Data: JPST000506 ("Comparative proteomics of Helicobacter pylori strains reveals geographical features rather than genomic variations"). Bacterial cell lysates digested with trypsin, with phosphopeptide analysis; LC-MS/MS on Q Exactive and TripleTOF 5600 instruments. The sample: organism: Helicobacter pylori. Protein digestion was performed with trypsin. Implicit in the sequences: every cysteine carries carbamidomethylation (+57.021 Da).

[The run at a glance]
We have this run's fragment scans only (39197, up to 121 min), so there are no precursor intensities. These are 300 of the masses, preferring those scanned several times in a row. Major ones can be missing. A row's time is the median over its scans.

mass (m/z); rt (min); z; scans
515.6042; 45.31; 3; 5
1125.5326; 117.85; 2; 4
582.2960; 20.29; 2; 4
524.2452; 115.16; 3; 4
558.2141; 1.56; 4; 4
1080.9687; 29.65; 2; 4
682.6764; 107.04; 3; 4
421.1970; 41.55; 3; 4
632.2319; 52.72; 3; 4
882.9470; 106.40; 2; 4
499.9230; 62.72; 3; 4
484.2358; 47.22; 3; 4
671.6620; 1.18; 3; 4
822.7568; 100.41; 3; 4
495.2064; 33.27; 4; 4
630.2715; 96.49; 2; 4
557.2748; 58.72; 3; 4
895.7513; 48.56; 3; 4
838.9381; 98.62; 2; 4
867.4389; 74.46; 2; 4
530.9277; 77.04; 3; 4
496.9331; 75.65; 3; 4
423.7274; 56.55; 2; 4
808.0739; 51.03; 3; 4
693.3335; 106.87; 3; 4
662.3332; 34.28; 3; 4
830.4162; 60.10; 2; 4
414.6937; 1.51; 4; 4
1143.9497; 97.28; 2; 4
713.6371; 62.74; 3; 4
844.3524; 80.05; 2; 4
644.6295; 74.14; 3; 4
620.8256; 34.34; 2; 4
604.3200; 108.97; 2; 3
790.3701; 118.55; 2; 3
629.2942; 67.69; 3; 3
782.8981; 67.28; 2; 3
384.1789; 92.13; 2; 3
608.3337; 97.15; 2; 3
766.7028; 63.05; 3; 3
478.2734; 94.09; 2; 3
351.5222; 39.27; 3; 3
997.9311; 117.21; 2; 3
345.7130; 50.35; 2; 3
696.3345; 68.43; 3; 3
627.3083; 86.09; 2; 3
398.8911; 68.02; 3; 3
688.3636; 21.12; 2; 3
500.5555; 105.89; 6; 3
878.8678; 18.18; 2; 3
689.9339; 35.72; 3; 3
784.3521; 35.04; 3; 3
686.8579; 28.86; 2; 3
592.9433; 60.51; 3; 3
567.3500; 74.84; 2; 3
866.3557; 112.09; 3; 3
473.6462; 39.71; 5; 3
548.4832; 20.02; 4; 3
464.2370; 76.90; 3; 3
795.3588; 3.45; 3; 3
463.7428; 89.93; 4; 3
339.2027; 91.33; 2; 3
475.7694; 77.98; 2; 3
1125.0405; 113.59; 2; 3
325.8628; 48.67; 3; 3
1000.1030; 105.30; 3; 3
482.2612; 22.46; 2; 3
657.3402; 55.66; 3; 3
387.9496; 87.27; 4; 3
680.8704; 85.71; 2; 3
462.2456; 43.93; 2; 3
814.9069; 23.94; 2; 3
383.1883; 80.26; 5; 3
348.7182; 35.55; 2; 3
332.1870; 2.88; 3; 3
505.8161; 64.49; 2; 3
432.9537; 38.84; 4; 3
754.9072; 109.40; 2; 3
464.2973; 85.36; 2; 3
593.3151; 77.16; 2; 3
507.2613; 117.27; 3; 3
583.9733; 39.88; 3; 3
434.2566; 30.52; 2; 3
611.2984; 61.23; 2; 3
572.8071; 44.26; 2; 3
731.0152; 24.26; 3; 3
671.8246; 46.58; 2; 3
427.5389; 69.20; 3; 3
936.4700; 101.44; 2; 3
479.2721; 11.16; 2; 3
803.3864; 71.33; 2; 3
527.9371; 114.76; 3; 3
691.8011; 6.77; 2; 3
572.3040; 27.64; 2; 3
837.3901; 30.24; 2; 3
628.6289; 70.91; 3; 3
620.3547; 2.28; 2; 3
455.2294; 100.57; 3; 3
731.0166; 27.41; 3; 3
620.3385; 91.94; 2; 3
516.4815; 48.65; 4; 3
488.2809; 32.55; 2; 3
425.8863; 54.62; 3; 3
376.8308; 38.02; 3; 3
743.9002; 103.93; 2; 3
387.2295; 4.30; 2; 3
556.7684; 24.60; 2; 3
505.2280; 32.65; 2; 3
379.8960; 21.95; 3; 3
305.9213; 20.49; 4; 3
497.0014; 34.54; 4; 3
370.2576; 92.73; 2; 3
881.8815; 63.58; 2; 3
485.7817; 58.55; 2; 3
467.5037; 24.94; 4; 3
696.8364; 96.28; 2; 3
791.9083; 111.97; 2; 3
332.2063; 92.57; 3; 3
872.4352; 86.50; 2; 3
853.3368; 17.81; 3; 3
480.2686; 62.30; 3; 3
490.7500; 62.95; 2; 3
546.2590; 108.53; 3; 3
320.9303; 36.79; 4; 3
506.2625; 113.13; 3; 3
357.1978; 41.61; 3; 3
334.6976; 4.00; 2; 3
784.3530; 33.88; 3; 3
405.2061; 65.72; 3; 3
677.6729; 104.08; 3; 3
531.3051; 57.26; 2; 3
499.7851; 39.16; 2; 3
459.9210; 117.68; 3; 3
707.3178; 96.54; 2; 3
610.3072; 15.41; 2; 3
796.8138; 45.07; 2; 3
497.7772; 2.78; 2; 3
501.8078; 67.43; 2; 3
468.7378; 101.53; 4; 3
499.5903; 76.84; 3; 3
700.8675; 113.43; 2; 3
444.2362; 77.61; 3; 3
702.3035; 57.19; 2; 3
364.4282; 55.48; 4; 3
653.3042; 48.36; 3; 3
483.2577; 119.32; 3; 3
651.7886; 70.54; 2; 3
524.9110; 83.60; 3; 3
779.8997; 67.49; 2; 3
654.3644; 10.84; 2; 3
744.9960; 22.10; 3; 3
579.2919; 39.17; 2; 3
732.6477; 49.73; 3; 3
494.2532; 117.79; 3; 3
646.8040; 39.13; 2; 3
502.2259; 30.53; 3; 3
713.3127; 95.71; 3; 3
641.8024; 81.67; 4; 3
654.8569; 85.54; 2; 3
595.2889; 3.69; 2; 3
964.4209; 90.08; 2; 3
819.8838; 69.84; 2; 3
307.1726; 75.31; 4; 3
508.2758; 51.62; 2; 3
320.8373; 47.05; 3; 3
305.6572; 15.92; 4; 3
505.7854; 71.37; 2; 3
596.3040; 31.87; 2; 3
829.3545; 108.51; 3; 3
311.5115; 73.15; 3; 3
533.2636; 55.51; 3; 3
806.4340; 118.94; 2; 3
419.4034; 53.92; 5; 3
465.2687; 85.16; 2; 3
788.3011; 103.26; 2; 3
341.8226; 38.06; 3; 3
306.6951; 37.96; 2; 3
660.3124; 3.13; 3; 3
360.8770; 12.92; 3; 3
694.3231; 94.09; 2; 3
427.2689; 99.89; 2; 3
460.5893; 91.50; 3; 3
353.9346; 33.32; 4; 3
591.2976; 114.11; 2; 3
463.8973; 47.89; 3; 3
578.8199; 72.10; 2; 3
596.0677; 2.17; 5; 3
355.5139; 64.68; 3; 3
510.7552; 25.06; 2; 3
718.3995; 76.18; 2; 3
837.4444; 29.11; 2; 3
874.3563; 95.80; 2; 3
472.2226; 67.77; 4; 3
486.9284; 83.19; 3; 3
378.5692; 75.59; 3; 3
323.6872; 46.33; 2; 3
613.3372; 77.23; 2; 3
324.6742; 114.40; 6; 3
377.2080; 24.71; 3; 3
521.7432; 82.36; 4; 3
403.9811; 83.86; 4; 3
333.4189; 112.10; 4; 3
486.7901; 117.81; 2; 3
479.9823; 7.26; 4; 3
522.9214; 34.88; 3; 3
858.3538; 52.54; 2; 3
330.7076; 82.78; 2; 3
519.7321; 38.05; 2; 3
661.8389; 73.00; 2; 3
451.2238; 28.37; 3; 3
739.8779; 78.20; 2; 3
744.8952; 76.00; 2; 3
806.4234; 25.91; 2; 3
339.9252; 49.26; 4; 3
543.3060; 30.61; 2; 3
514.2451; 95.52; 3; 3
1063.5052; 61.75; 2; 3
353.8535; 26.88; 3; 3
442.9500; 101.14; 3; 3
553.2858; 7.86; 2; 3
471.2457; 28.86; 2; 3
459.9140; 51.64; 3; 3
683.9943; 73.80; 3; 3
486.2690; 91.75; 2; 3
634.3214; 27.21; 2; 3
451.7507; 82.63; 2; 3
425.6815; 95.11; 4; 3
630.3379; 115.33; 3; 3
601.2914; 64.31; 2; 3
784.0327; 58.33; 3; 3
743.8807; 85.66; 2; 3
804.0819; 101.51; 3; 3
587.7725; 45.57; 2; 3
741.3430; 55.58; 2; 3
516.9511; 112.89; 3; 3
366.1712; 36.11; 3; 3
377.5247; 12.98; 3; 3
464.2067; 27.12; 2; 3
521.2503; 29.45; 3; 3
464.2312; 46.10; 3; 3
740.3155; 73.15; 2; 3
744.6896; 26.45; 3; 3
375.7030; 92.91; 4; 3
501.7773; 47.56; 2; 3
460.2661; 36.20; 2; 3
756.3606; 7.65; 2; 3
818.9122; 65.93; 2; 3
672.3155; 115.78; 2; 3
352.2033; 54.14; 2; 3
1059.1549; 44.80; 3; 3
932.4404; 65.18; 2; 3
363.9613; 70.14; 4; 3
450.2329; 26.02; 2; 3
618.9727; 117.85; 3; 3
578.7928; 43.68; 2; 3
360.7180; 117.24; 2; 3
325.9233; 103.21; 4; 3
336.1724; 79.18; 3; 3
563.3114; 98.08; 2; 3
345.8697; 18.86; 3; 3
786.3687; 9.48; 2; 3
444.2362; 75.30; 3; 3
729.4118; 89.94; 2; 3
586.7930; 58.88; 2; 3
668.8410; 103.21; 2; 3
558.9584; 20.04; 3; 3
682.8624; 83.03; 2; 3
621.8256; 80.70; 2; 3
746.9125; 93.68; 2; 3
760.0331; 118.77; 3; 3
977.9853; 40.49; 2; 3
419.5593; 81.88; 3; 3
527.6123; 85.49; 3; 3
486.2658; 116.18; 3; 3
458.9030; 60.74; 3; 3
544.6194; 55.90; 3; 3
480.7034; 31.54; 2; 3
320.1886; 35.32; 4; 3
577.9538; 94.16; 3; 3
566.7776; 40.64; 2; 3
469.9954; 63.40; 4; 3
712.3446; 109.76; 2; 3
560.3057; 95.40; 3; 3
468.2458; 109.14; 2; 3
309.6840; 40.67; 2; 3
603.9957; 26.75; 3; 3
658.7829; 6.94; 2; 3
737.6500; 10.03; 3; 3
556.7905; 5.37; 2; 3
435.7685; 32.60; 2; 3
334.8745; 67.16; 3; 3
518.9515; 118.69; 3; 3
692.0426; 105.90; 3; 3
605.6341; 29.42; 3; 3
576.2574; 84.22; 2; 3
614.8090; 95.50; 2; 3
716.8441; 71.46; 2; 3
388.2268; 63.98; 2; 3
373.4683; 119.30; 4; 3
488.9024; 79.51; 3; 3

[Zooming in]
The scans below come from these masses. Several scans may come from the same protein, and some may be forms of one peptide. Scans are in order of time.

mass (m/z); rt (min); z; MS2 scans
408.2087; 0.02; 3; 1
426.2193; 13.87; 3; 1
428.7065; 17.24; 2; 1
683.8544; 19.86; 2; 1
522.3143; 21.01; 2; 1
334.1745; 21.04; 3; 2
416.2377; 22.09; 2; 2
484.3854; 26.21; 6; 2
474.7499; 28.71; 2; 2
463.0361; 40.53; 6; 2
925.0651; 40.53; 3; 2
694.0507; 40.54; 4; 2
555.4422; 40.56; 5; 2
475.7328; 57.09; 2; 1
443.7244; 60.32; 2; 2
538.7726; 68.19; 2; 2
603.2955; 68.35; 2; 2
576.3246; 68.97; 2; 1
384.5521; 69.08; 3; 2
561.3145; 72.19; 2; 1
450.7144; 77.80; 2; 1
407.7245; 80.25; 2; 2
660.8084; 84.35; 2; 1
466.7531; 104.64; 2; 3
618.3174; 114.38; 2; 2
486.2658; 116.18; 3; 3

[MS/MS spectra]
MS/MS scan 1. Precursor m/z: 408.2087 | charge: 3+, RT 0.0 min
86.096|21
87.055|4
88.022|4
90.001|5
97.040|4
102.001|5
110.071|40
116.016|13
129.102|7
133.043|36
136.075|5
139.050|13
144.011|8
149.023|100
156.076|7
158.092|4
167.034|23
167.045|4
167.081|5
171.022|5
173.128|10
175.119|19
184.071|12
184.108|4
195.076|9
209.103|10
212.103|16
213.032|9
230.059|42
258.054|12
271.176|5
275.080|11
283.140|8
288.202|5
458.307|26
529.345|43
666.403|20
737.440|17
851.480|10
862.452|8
What each peak is: 86.096 L/I immonium; 87.055 N immonium; 110.071 H immonium; 133.043 a1+; 158.092 y1-NH3+; 175.119 y1+; 184.108 internal NP-CO; 209.103 internal AH; 212.103 internal NP; 258.054 b2-NH3+; 271.176 y2-NH3+; 275.080 b2+; 283.140 internal PNA; 288.202 y2+; 458.307 y4+; 529.345 y5+; 666.403 y6+; 737.440 y7+; 851.480 y8+
Suggested sequence: CNPNAHAGIIR, firm, 99%
Protein: Ribonucleoside-diphosphate reductase subunit alpha (nrdA, Q9ZLF9)

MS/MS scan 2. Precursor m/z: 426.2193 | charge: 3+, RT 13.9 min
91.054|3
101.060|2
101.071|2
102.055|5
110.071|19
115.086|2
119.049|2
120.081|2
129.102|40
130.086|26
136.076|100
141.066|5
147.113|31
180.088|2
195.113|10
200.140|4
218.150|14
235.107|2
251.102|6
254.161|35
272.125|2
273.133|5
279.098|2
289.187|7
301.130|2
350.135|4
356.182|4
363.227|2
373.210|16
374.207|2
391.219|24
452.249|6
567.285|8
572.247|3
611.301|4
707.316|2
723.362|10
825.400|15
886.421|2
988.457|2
What each peak is: 110.071 H immonium; 129.102 y1-H2O+; 130.086 y1-NH3+; 136.076 Y immonium; 147.113 y1+; 200.140 y2-H2O+; 218.150 y2+; 235.107 internal YA; 251.102 internal DY-CO; 254.161 b2+; 272.125 internal GVD; 273.133 internal HY-CO; 279.098 internal DY; 289.187 y3+; 301.130 internal HY; 350.135 internal DYA; 363.227 a3+; 373.210 b3-H2O+; 391.219 b3+; 452.249 y4+; 611.301 b5+; 723.362 y7+; 825.400 b7+; 886.421 y8+; 988.457 b8+
Suggested sequence: RPHYGVDYAAK, firm, 99%
Protein: Metalloendopeptidase like protein (NCTC13338_01021, A0A377IRH3)

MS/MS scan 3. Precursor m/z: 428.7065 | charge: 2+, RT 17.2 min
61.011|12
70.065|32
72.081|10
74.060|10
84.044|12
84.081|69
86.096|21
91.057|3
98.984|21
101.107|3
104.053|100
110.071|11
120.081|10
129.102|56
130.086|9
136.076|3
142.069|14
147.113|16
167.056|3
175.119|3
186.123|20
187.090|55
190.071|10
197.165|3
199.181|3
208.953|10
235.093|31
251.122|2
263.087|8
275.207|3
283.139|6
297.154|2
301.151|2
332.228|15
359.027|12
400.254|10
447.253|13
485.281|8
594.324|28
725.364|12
What each peak is: 84.081 K-NH3 immonium; 101.107 K immonium; 104.053 M immonium; 120.081 F immonium; 129.102 y1-H2O+; 130.086 y1-NH3+; 147.113 y1+; 235.093 a2+; 263.087 b2+; 275.207 y2+; 301.151 internal DGK; 332.228 y3+; 447.253 y4+; 594.324 y5+; 725.364 y6+
Suggested sequence: MMFDGKK, firm, 98%
Protein: Small ribosomal subunit protein uS7 (rpsG, P66609)

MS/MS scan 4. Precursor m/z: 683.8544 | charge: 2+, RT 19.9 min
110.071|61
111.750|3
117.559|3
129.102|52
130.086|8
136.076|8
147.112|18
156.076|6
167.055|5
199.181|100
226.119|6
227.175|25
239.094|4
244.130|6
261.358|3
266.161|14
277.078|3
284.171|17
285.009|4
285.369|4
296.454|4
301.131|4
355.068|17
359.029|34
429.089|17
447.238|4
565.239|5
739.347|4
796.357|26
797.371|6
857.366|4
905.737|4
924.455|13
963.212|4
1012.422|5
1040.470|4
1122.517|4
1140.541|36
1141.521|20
What each peak is: 110.071 H immonium; 129.102 y1-H2O+; 130.086 y1-NH3+; 136.076 Y immonium; 147.112 y1+; 199.181 a2+; 227.175 b2+; 244.130 internal DK; 266.161 y2-H2O+; 284.171 y2+; 301.131 internal YH; 447.238 y3+; 739.347 y5+; 796.357 y6+; 924.455 y7+; 1122.517 y9-H2O+; 1140.541 y9+
Suggested sequence: IITDKGEYYHK, firm, 99%
Protein: Uncharacterized protein (AM496_04495, A0ABD4B5Y1)

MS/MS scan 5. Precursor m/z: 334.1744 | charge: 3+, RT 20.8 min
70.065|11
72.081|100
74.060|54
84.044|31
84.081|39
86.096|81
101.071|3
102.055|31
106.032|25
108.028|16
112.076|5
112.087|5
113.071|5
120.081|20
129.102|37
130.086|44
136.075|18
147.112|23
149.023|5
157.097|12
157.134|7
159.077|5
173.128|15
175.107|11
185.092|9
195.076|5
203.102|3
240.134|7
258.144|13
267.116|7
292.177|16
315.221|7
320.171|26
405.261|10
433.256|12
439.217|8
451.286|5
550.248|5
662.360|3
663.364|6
What each peak is: 74.060 y1++; 84.044 E-H2O immonium; 84.081 K-NH3 immonium; 86.096 L/I immonium; 102.055 E immonium; 112.087 R-NH3 immonium; 129.102 y1-H2O+; 130.086 y1-NH3+; 136.075 Y immonium; 147.112 y1+; 258.144 y2-H2O+; 292.177 a2+; 320.171 b2+; 405.261 a3+; 433.256 b3+; 439.217 y3+; 550.248 y4-H2O+
Suggested sequence: RYLEYEK, good, 85% or something unlisted, speculative, 15%
Protein: Ribonucleoside-diphosphate reductase subunit alpha (nrdA, Q9ZLF9)

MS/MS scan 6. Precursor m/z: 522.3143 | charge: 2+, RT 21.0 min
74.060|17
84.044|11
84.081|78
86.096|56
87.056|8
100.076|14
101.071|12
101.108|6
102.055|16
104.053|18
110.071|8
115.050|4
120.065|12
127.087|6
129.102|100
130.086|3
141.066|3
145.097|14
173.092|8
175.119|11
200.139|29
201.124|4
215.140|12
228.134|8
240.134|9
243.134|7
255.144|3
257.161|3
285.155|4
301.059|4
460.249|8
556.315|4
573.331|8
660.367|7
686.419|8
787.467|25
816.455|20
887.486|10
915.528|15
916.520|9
What each peak is: 74.060 T immonium; 84.044 E-H2O immonium; 84.081 K-NH3 immonium; 86.096 L/I immonium; 101.071 Q immonium; 101.108 a1+; 102.055 E immonium; 175.119 y1+; 240.134 b2-NH3+; 257.161 b2+; 460.249 y4+; 556.315 y5-NH3+; 573.331 y5+; 686.419 y6+; 787.467 y7+; 915.528 y8+
Suggested sequence: KQTLLVGER, firm, 99%
Protein: Metalloendopeptidase like protein (NCTC13338_01021, A0A377IRH3)

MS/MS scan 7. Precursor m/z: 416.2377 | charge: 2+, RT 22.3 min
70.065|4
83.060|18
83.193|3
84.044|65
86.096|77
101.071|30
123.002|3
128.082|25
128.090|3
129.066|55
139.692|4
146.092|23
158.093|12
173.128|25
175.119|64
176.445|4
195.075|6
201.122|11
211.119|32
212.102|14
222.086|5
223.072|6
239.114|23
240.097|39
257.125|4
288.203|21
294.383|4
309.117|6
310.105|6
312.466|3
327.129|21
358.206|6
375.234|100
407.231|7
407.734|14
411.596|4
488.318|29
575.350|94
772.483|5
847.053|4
What each peak is: 84.044 Q-NH3 immonium; 86.096 L/I immonium; 101.071 a1+; 158.093 y1-NH3+; 173.128 internal SL-CO; 175.119 y1+; 201.122 internal SL; 239.114 b2-H2O+; 240.097 b2-NH3+; 257.125 b2+; 288.203 y2+; 327.129 b3-NH3+; 358.206 y3-NH3+; 375.234 y3+; 407.231 precursor-H2O++; 488.318 y4+; 575.350 y5+
Suggested sequence: QQSLSIR, firm, 99%
Protein: Small ribosomal subunit protein uS7 (rpsG, P66609)

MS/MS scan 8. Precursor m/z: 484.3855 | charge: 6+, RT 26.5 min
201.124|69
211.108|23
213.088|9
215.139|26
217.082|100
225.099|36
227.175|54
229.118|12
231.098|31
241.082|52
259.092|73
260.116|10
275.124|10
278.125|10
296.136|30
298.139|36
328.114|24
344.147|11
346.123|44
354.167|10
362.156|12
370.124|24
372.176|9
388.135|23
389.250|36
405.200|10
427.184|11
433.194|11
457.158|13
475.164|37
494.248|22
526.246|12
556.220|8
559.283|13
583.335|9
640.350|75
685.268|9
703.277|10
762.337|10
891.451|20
What each peak is: 201.124 a2+; 211.108 b2-H2O+; 229.118 b2+; 278.125 internal ASH-H2O; 296.136 internal ASH; 298.139 b3-H2O+; 328.114 internal SEE-H2O; 344.147 internal SHH-H2O; 346.123 internal SEE; 354.167 internal EEI-H2O; 362.156 internal SHH; 370.124 internal EEE-H2O; 372.176 internal EEI; 388.135 internal EEE; 389.250 y4+; 427.184 b4-H2O+; 433.194 internal ASHH; 475.164 internal SEEE; 526.246 y11++; 556.220 b5-H2O+; 583.335 y6+; 640.350 y7+; 685.268 b6-H2O+; 703.277 b6+; 891.451 y10+
Suggested sequence: EVSEEEILASHHGGGTGCCGGHGGHGGKK, good, 90%
Protein: Peptidyl-prolyl cis-trans isomerase (HK440_06245, A0A439CBQ8)

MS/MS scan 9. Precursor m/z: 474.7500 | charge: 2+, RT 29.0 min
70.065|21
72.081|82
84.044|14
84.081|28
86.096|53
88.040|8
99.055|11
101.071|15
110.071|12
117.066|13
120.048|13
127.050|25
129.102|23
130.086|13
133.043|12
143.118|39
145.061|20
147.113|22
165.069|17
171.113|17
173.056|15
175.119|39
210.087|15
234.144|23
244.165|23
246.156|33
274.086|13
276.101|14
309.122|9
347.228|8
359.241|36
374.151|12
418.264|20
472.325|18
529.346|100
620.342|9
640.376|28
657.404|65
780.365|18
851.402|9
What each peak is: 84.044 Q-NH3 immonium; 86.096 L/I immonium; 101.071 Q immonium; 117.066 a2+; 127.050 b2-H2O+; 143.118 internal GL-CO; 145.061 b2+; 171.113 internal GL; 175.119 y1+; 246.156 y2+; 274.086 b3-H2O+; 276.101 internal M(ox)Q; 359.241 y3+; 472.325 y4+; 529.346 y5+; 640.376 y6-NH3+; 657.404 y6+
Suggested sequence: GSM(ox)QGLLAR, firm, 99%
Protein: Thiol peroxidase (tpx, A0A1A9H929)

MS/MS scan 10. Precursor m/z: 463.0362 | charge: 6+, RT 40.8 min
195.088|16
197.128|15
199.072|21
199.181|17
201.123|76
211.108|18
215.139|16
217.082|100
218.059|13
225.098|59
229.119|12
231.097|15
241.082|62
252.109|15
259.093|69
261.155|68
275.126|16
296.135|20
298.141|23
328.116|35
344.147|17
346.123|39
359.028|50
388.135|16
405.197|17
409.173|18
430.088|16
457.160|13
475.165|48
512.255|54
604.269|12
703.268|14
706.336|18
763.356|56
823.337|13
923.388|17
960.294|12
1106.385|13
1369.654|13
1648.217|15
Relative to scan 8, the neutral mass is about 128.10 Da lighter. Recurring here: that scan's b2+ and b6+. Moved by the same mass: scan 8's y4+ to 261.155 (y3+ here), y7+ to 512.255 (y6+ here), y10+ to 763.356 (y9+ here).
What each peak is: 201.123 a2+; 211.108 b2-H2O+; 229.119 b2+; 252.109 internal HGG; 261.155 y3+; 296.135 internal ASH; 298.141 b3-H2O+; 346.123 internal SEE; 388.135 internal EEE; 475.165 internal SEEE; 512.255 y6+; 703.268 b6+; 706.336 y8+; 763.356 y9+; 923.388 y10+
Suggested sequence: EVSEEEILASHHGGGTGCCGGHGGHGGK, good, 90%
Protein: Peptidyl-prolyl cis-trans isomerase (HK440_06245, A0A439CBQ8)

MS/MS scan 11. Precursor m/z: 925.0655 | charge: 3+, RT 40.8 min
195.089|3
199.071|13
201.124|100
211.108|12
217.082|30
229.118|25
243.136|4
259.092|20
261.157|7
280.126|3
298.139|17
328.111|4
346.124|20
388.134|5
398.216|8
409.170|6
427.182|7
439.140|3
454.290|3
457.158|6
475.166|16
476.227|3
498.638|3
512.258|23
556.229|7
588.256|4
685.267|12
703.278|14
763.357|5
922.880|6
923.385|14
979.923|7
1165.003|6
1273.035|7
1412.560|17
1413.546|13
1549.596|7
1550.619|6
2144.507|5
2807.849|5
The same neutral mass as scan 10, in a different charge state and at about the same time. Shared peaks include scan 10's b2+, b6+, y3+, y6+, y9+ and y10+.
What each peak is: 195.089 internal HG; 199.071 internal SE-H2O; 201.124 a2+; 211.108 b2-H2O+; 217.082 internal SE; 229.118 b2+; 243.136 internal EI; 259.092 internal EE; 261.157 y3+; 298.139 b3-H2O+; 328.111 internal SEE-H2O; 346.124 internal SEE; 388.134 internal EEE; 398.216 y4+; 427.182 b4-H2O+; 475.166 internal SEEE; 512.258 y6+; 556.229 b5-H2O+; 685.267 b6-H2O+; 703.278 b6+; 763.357 y9+; 922.880 y20++; 923.385 y10+; 1165.003 y24++; 1273.035 y26++; 1412.560 y16+; 1549.596 y17+
Suggested sequence: EVSEEEILASHHGGGTGCCGGHGGHGGK, good, 90%
Protein: Peptidyl-prolyl cis-trans isomerase (HK440_06245, A0A439CBQ8)

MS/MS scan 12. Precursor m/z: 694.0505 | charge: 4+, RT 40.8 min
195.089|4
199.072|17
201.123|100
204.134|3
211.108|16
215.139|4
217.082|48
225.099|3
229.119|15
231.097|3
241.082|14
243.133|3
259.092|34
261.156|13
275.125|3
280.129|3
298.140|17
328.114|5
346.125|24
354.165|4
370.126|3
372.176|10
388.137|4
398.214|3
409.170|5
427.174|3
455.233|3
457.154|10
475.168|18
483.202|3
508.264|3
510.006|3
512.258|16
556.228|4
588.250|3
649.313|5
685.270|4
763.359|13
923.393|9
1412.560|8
The same neutral mass as scan 10, in a different charge state and at about the same time. The peaks in common include that scan's b2+, y3+, y6+, y9+ and y10+.
What each peak is: 195.089 internal HG; 199.072 internal SE-H2O; 201.123 a2+; 204.134 y2+; 211.108 b2-H2O+; 215.139 internal EI-CO; 217.082 internal SE; 225.099 internal SH; 229.119 b2+; 231.097 internal EE-CO; 241.082 internal EE-H2O; 243.133 internal EI; 259.092 internal EE; 261.156 y3+; 275.125 internal HH; 298.140 b3-H2O+; 328.114 internal SEE-H2O; 346.125 internal SEE; 354.165 internal EEI-H2O; 370.126 internal EEE-H2O; 372.176 internal EEI; 388.137 internal EEE; 398.214 y4+; 455.233 y5+; 475.168 internal SEEE; 512.258 y6+; 556.228 b5-H2O+; 649.313 y7+; 685.270 b6-H2O+; 763.359 y9+; 923.393 y10+; 1412.560 y16+
Suggested sequence: EVSEEEILASHHGGGTGCCGGHGGHGGK, good, 90%
Protein: Peptidyl-prolyl cis-trans isomerase (HK440_06245, A0A439CBQ8)

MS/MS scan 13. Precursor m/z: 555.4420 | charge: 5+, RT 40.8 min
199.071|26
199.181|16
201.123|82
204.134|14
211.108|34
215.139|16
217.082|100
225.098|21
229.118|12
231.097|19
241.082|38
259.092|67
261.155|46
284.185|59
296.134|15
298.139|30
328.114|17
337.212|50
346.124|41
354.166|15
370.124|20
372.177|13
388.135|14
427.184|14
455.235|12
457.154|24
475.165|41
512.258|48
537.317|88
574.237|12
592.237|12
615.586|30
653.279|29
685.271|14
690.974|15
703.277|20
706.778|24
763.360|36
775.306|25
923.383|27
Same neutral mass as scan 10, at another charge and at about the same time. Shared peaks include that scan's b2+, b6+, y3+, y6+, y9+ and y10+.
What each peak is: 199.071 internal SE-H2O; 201.123 a2+; 204.134 y2+; 211.108 b2-H2O+; 217.082 internal SE; 225.098 internal SH; 229.118 b2+; 231.097 internal EE-CO; 241.082 internal EE-H2O; 259.092 internal EE; 261.155 y3+; 296.134 internal ASH; 298.139 b3-H2O+; 328.114 internal SEE-H2O; 346.124 internal SEE; 354.166 internal EEI-H2O; 370.124 internal EEE-H2O; 372.177 internal EEI; 388.135 internal EEE; 427.184 b4-H2O+; 455.235 y5+; 475.165 internal SEEE; 512.258 y6+; 574.237 b5+; 615.586 y20+++; 653.279 y21+++; 685.271 b6-H2O+; 690.974 y22+++; 703.277 b6+; 706.778 y16++; 763.360 y9+; 775.306 y17++; 923.383 y10+
Suggested sequence: EVSEEEILASHHGGGTGCCGGHGGHGGK, good, 90%
Protein: Peptidyl-prolyl cis-trans isomerase (HK440_06245, A0A439CBQ8)

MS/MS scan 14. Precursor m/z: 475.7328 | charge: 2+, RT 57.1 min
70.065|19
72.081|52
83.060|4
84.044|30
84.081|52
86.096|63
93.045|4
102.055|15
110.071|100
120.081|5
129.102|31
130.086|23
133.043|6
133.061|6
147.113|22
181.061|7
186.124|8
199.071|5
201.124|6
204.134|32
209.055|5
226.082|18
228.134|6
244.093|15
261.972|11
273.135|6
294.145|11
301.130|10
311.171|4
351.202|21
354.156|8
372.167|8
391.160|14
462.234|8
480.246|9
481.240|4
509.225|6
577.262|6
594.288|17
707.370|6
What each peak is: 84.044 E-H2O immonium; 84.081 K-NH3 immonium; 86.096 L/I immonium; 102.055 a1+; 120.081 F immonium; 129.102 y1-H2O+; 130.086 y1-NH3+; 147.113 y1+; 186.124 y2-H2O+; 204.134 y2+; 226.082 b2-H2O+; 244.093 b2+; 351.202 y3+; 391.160 internal NEF; 462.234 y4-H2O+; 480.246 y4+; 577.262 y5-NH3+; 594.288 y5+; 707.370 y6+
Suggested sequence: ENLNEFGK, firm, 99%
Protein: Tol-Pal system protein TolB (tolB, O25751)

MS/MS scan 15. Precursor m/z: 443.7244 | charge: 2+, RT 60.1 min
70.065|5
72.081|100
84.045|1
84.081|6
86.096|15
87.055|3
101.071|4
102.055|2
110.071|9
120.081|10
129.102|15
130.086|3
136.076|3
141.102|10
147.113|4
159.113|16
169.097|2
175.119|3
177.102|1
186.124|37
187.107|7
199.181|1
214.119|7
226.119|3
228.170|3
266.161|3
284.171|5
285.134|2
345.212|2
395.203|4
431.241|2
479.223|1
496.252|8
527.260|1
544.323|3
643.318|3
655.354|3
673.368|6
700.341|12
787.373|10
What each peak is: 72.081 V immonium; 120.081 F immonium; 136.076 Y immonium; 159.113 a2+; 169.097 b2-H2O+; 175.119 y1+; 187.107 b2+; 226.119 b3-H2O+; 395.203 y3+; 479.223 y4-NH3+; 496.252 y4+; 643.318 y5+; 700.341 y6+; 787.373 y7+
Suggested sequence: VSGFTGYR, firm, 99%
Protein: Ribonucleoside-diphosphate reductase subunit alpha (nrdA, Q9ZLF9)

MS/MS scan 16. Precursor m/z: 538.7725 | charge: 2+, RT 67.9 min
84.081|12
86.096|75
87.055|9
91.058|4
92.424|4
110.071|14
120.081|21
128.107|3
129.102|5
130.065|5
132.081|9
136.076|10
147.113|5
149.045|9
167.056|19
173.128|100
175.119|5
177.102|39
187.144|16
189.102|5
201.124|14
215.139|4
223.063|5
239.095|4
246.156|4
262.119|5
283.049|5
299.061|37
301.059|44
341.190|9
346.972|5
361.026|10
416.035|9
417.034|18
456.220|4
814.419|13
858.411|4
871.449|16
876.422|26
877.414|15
What each peak is: 84.081 K-NH3 immonium; 86.096 L/I immonium; 110.071 H immonium; 129.102 y1-H2O+; 136.076 Y immonium; 147.113 y1+; 173.128 a2+; 201.124 b2+; 341.190 y3+; 456.220 y4+; 858.411 y8-H2O+; 876.422 y8+
Suggested sequence: SIGSYIDGHK, good, 90%
Protein: Ribonucleoside-diphosphate reductase subunit alpha (nrdA, Q9ZLF9)

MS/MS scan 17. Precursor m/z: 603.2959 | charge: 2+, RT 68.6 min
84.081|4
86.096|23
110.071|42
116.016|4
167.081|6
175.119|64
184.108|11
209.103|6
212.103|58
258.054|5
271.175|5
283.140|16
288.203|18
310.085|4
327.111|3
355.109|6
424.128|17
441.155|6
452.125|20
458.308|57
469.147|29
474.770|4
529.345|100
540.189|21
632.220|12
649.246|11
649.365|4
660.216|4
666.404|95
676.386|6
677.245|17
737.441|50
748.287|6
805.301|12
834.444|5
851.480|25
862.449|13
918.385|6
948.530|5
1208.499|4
Compared with scan 1, this peptide measures about 17.03 Da lighter. The peaks in common include scan 1's y1+, y2+, y4+, y5+, y6+, y7+ and y8+. Moved by the same mass: scan 1's b2+ to 258.054.
What each peak is: 86.096 L/I immonium; 110.071 H immonium; 175.119 y1+; 184.108 internal PN-CO; 209.103 internal AH; 212.103 internal PN; 258.054 b2+; 271.175 y2-NH3+; 283.140 internal PNA; 288.203 y2+; 327.111 a3+; 355.109 b3+; 441.155 a4+; 452.125 b4-NH3+; 458.308 y4+; 469.147 b4+; 474.770 y9++; 529.345 y5+; 540.189 b5+; 649.246 a6+; 660.216 b6-NH3+; 666.404 y6+; 677.245 b6+; 737.441 y7+; 748.287 b7+; 805.301 b8+; 834.444 y8-NH3+; 851.480 y8+; 918.385 b9+; 948.530 y9+
Suggested sequence: CN(-nh3)PNAHAGIIR, good, 90%
Protein: Ribonucleoside-diphosphate reductase subunit alpha (nrdA, Q9ZLF9)

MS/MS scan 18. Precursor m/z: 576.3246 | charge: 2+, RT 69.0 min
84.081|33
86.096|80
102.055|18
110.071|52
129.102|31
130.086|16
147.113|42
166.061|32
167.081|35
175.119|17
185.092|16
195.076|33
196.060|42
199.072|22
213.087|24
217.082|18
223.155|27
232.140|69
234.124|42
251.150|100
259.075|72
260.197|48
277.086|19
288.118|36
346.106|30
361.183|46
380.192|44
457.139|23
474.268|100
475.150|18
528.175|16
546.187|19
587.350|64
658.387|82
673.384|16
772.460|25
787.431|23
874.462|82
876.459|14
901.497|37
What each peak is: 84.081 K-NH3 immonium; 86.096 L/I immonium; 102.055 E immonium; 110.071 H immonium; 129.102 y1-H2O+; 130.086 y1-NH3+; 147.113 y1+; 223.155 a2+; 251.150 b2+; 260.197 y2+; 380.192 b3+; 673.384 y6+; 772.460 y7+; 901.497 y8+
Suggested sequence: LHEVLANDLK, firm, 99%
Protein: Tol-Pal system protein TolB (tolB, O25751)

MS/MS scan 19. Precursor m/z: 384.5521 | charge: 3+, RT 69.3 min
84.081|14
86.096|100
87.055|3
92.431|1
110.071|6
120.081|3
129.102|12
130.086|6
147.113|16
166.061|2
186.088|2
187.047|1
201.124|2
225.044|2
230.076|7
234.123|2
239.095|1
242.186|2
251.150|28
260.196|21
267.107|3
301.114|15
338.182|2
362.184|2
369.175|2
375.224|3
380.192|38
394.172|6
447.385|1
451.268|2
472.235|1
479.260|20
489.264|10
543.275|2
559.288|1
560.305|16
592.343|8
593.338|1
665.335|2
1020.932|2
The same neutral mass as scan 18, in a different charge state and at about the same time. Shared peaks include that scan's b2+, b3+, y1+ and y2+.
What each peak is: 84.081 K-NH3 immonium; 86.096 L/I immonium; 87.055 N immonium; 110.071 H immonium; 129.102 y1-H2O+; 130.086 y1-NH3+; 147.113 y1+; 186.088 internal AN; 230.076 internal ND; 242.186 y2-H2O+; 251.150 b2+; 260.196 y2+; 267.107 internal HE; 301.114 internal AND; 362.184 b3-H2O+; 375.224 y3+; 380.192 b3+; 451.268 a4+; 472.235 y4-NH3+; 479.260 b4+; 489.264 y4+; 543.275 y5-NH3+; 560.305 y5+; 592.343 b5+
Suggested sequence: LHEVLANDLK, firm, 99%
Protein: Tol-Pal system protein TolB (tolB, O25751)

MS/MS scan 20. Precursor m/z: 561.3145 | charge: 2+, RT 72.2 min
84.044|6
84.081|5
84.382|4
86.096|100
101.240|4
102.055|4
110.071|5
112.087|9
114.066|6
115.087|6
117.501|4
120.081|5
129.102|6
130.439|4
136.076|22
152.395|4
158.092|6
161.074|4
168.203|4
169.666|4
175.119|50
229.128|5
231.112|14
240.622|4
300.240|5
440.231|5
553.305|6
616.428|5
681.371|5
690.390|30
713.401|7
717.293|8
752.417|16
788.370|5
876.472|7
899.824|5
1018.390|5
What each peak is: 84.044 Q-NH3 immonium; 86.096 L/I immonium; 112.087 R-NH3 immonium; 120.081 F immonium; 136.076 Y immonium; 158.092 y1-NH3+; 175.119 y1+; 229.128 y2-NH3+; 690.390 y6+; 713.401 b6+; 876.472 b7+
Suggested sequence: QFRPAIYAR, good, 95%
Protein: Metalloendopeptidase like protein (NCTC13338_01021, A0A377IRH3)

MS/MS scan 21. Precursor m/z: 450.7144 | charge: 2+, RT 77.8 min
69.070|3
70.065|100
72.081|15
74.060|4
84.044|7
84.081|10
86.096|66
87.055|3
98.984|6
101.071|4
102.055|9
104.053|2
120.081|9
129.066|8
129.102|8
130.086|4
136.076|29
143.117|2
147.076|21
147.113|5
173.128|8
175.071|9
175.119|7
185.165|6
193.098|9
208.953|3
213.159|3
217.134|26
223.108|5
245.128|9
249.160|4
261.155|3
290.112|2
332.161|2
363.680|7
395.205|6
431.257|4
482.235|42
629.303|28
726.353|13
What each peak is: 70.065 P immonium; 120.081 F immonium; 136.076 Y immonium; 147.076 a2+; 175.071 b2+; 175.119 y1+; 217.134 internal PF-CO; 245.128 internal PF; 332.161 internal SPF; 363.680 y6++; 395.205 y3+; 482.235 y4+; 629.303 y5+; 726.353 y6+
Suggested sequence: SSPFSYGR, firm, 98%
Protein: Metalloendopeptidase like protein (NCTC13338_01021, A0A377IRH3)

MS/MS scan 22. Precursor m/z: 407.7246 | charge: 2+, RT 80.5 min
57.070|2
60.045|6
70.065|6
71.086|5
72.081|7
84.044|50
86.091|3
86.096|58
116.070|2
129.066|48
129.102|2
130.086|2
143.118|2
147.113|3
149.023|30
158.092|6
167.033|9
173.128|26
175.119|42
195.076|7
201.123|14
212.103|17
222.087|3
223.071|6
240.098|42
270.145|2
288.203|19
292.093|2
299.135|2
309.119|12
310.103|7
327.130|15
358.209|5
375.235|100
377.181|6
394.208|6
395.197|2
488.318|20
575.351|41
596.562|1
Relative to scan 7, this peptide measures about 17.03 Da lighter. The peaks in common include scan 7's y1+, y2+, y3+, y4+ and y5+. Shifted by that mass: that scan's b2+ to 240.098.
What each peak is: 60.045 S immonium; 84.044 a1+; 86.096 L/I immonium; 158.092 y1-NH3+; 173.128 internal SL-CO; 175.119 y1+; 201.123 internal SL; 212.103 a2+; 222.087 b2-H2O+; 223.071 b2-NH3+; 240.098 b2+; 288.203 y2+; 299.135 a3+; 309.119 b3-H2O+; 310.103 b3-NH3+; 327.130 b3+; 358.209 y3-NH3+; 375.235 y3+; 488.318 y4+; 575.351 y5+
Suggested sequence: (pyro)-QQSLSIR, firm, 99%
Protein: Small ribosomal subunit protein uS7 (rpsG, P66609)

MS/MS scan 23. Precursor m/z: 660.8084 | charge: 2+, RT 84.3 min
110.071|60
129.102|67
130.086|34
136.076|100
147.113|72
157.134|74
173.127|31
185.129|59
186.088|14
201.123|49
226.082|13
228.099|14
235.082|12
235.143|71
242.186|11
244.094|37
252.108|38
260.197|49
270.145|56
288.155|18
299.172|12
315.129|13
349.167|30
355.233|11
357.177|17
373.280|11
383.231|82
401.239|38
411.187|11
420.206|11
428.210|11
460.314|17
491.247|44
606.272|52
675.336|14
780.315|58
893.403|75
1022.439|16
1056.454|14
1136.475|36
What each peak is: 129.102 y1-H2O+; 130.086 y1-NH3+; 147.113 y1+; 157.134 a2+; 185.129 b2+; 299.172 b3+; 315.129 internal ANE; 357.177 internal NEL; 411.187 b4-NH3+; 428.210 b4+; 780.315 y7+; 893.403 y8+; 1022.439 y9+; 1136.475 y10+
Suggested sequence: LANELM(ox)DAANDK, good, 90%
Protein: a variant or close relative of Small ribosomal subunit protein uS7 (rpsG, P66609)

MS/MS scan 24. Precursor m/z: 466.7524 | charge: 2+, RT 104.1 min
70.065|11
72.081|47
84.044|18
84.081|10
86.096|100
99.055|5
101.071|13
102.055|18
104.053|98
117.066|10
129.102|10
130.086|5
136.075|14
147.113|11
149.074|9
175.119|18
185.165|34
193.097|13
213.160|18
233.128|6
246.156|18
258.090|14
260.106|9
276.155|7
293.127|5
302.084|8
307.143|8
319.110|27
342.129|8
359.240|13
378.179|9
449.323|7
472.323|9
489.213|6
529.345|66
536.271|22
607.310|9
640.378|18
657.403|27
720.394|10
Against scan 9, the neutral mass is about 16.00 Da lighter. Recurring here: scan 9's y1+, y2+, y3+, y4+, y5+ and y6+.
What each peak is: 84.044 Q-NH3 immonium; 86.096 L/I immonium; 101.071 Q immonium; 104.053 M immonium; 117.066 a2+; 175.119 y1+; 246.156 y2+; 258.090 b3-H2O+; 260.106 internal MQ; 359.240 y3+; 472.323 y4+; 529.345 y5+; 640.378 y6-NH3+; 657.403 y6+
Suggested sequence: GSMQGLLAR, firm, 99%
Protein: Thiol peroxidase (tpx, A0A1A9H929)

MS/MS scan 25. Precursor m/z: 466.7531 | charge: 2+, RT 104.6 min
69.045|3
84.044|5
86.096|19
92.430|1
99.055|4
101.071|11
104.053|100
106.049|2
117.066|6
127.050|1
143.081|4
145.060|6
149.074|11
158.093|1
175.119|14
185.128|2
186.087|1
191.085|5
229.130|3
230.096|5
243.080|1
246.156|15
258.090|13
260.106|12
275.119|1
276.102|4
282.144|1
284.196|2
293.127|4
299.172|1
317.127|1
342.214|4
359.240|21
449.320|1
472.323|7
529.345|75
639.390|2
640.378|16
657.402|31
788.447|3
Same precursor as scan 24. Shared peaks include that scan's y1+, y2+, y3+, y4+, y5+ and y6+.
What each peak is: 84.044 Q-NH3 immonium; 86.096 L/I immonium; 101.071 Q immonium; 104.053 M immonium; 117.066 a2+; 127.050 b2-H2O+; 145.060 b2+; 158.093 y1-NH3+; 175.119 y1+; 185.128 internal LA; 186.087 internal QG; 229.130 y2-NH3+; 246.156 y2+; 258.090 b3-H2O+; 260.106 internal MQ; 276.102 b3+; 284.196 internal GLL; 299.172 internal QGL; 317.127 internal MQG; 342.214 y3-NH3+; 359.240 y3+; 472.323 y4+; 529.345 y5+; 640.378 y6-NH3+; 657.402 y6+; 788.447 y7+
Suggested sequence: GSMQGLLAR, firm, 99%
Protein: Thiol peroxidase (tpx, A0A1A9H929)

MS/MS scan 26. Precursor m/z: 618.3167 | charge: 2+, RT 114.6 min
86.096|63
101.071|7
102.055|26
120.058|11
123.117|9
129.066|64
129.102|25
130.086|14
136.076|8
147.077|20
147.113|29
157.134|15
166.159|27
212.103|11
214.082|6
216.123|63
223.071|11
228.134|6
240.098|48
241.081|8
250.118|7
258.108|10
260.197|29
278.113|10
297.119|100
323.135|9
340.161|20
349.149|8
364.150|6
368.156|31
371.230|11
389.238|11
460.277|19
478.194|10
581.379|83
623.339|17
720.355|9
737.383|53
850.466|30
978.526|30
What each peak is: 86.096 L/I immonium; 101.071 Q immonium; 102.055 a1+; 129.066 internal GA; 129.102 y1-H2O+; 130.086 y1-NH3+; 136.076 Y immonium; 147.113 y1+; 228.134 internal IN; 240.098 b2-H2O+; 241.081 b2-NH3+; 250.118 internal NY-CO; 258.108 b2+; 260.197 y2+; 278.113 internal NY; 297.119 b3-H2O+; 349.149 internal NYA; 364.150 internal YAE; 368.156 b4-H2O+; 371.230 y3-H2O+; 389.238 y3+; 460.277 y4+; 478.194 internal NYAE; 623.339 y5+; 720.355 y6-NH3+; 737.383 y6+; 850.466 y7+; 978.526 y9+
Suggested sequence: EQGAINYAELK, firm, 99%
Protein: a variant or close relative of Tol-Pal system protein TolB (tolB, O25751)

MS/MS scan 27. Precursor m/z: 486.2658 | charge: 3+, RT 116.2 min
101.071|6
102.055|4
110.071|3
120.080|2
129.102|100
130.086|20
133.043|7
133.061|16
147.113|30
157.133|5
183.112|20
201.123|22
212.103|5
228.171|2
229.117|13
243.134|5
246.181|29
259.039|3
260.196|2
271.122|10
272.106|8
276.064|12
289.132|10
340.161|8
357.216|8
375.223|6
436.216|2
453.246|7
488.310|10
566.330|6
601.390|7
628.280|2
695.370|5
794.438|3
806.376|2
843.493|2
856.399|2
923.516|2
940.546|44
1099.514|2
What each peak is: 101.071 Q immonium; 102.055 E immonium; 129.102 y1-H2O+; 130.086 y1-NH3+; 133.043 C(cam) immonium; 147.113 y1+; 201.123 a2+; 212.103 internal PN; 228.171 y2-H2O+; 229.117 b2+; 243.134 internal LE; 246.181 y2+; 276.064 internal DC; 289.132 internal CK; 340.161 internal PNQ; 357.216 y3-H2O+; 375.223 y3+; 453.246 internal PNQL; 488.310 y4+; 566.330 internal PNQLL; 601.390 y5+; 695.370 internal PNQLLE; 843.493 y7+; 856.399 b7+; 923.516 y8-NH3+; 940.546 y8+
Suggested sequence: LDCKPNQLLEVK, firm, 99%
Protein: Uncharacterized protein (AM496_04495, A0ABD4B5Y1)

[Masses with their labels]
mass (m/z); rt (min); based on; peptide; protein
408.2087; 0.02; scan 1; CNPNAHAGIIR; nrdA
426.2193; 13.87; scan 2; RPHYGVDYAAK; Metalloendopeptidase like protein (A0A377IRH3)
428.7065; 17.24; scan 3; MMFDGKK; rpsG
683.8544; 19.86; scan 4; IITDKGEYYHK; Uncharacterized protein (A0ABD4B5Y1)
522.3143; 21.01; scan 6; KQTLLVGER; Metalloendopeptidase like protein (A0A377IRH3)
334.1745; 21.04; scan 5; RYLEYEK; nrdA
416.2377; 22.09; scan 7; QQSLSIR; rpsG
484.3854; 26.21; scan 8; EVSEEEILASHHGGGTGCCGGHGGHGGKK; Peptidyl-prolyl cis-trans isomerase (A0A439CBQ8)
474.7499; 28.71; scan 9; GSM(ox)QGLLAR; tpx
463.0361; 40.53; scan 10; EVSEEEILASHHGGGTGCCGGHGGHGGK; Peptidyl-prolyl cis-trans isomerase (A0A439CBQ8)
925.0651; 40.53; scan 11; EVSEEEILASHHGGGTGCCGGHGGHGGK; Peptidyl-prolyl cis-trans isomerase (A0A439CBQ8)
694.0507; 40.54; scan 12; EVSEEEILASHHGGGTGCCGGHGGHGGK; Peptidyl-prolyl cis-trans isomerase (A0A439CBQ8)
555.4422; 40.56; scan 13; EVSEEEILASHHGGGTGCCGGHGGHGGK; Peptidyl-prolyl cis-trans isomerase (A0A439CBQ8)
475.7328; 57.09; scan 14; ENLNEFGK; tolB
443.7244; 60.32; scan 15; VSGFTGYR; nrdA
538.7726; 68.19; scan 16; SIGSYIDGHK; nrdA
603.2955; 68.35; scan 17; CN(-nh3)PNAHAGIIR; nrdA
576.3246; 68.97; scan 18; LHEVLANDLK; tolB
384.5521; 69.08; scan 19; LHEVLANDLK; tolB
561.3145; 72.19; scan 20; QFRPAIYAR; Metalloendopeptidase like protein (A0A377IRH3)
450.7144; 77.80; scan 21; SSPFSYGR; Metalloendopeptidase like protein (A0A377IRH3)
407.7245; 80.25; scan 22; (pyro)-QQSLSIR; rpsG
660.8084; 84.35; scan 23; LANELM(ox)DAANDK; a variant or close relative of rpsG
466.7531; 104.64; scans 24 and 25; GSMQGLLAR; tpx
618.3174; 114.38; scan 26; EQGAINYAELK; a variant or close relative of tolB
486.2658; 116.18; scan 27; LDCKPNQLLEVK; Uncharacterized protein (A0ABD4B5Y1)

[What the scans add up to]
- Scans 1, 5, 15, 16 and 17: 4 peptides of Ribonucleoside-diphosphate reductase subunit alpha (nrdA, Q9ZLF9). These scans cover residues 90-97, 254-263, 366-372 and 411-421 of its 788 residues.
- Scans 2, 6, 20 and 21: 4 peptides of Metalloendopeptidase like protein (NCTC13338_01021, A0A377IRH3). These scans cover residues 38-46, 244-251, 260-270 and 479-487 of its 619 residues.
- Scans 3, 7, 22 and 23: 3 peptides of Small ribosomal subunit protein uS7 (rpsG, P66609) or of its close relatives.
- Scans 4 and 27: 2 peptides of Uncharacterized protein (AM496_04495, A0ABD4B5Y1). These scans cover residues 102-124 of its 127 residues.
- Scans 8, 10, 11, 12 and 13: 2 peptides of Peptidyl-prolyl cis-trans isomerase (HK440_06245, A0A439CBQ8). These scans cover residues 146-174 of its 185 residues.
- Scans 14, 18, 19 and 26: 3 peptides of Tol-Pal system protein TolB (tolB, O25751) or of its close relatives.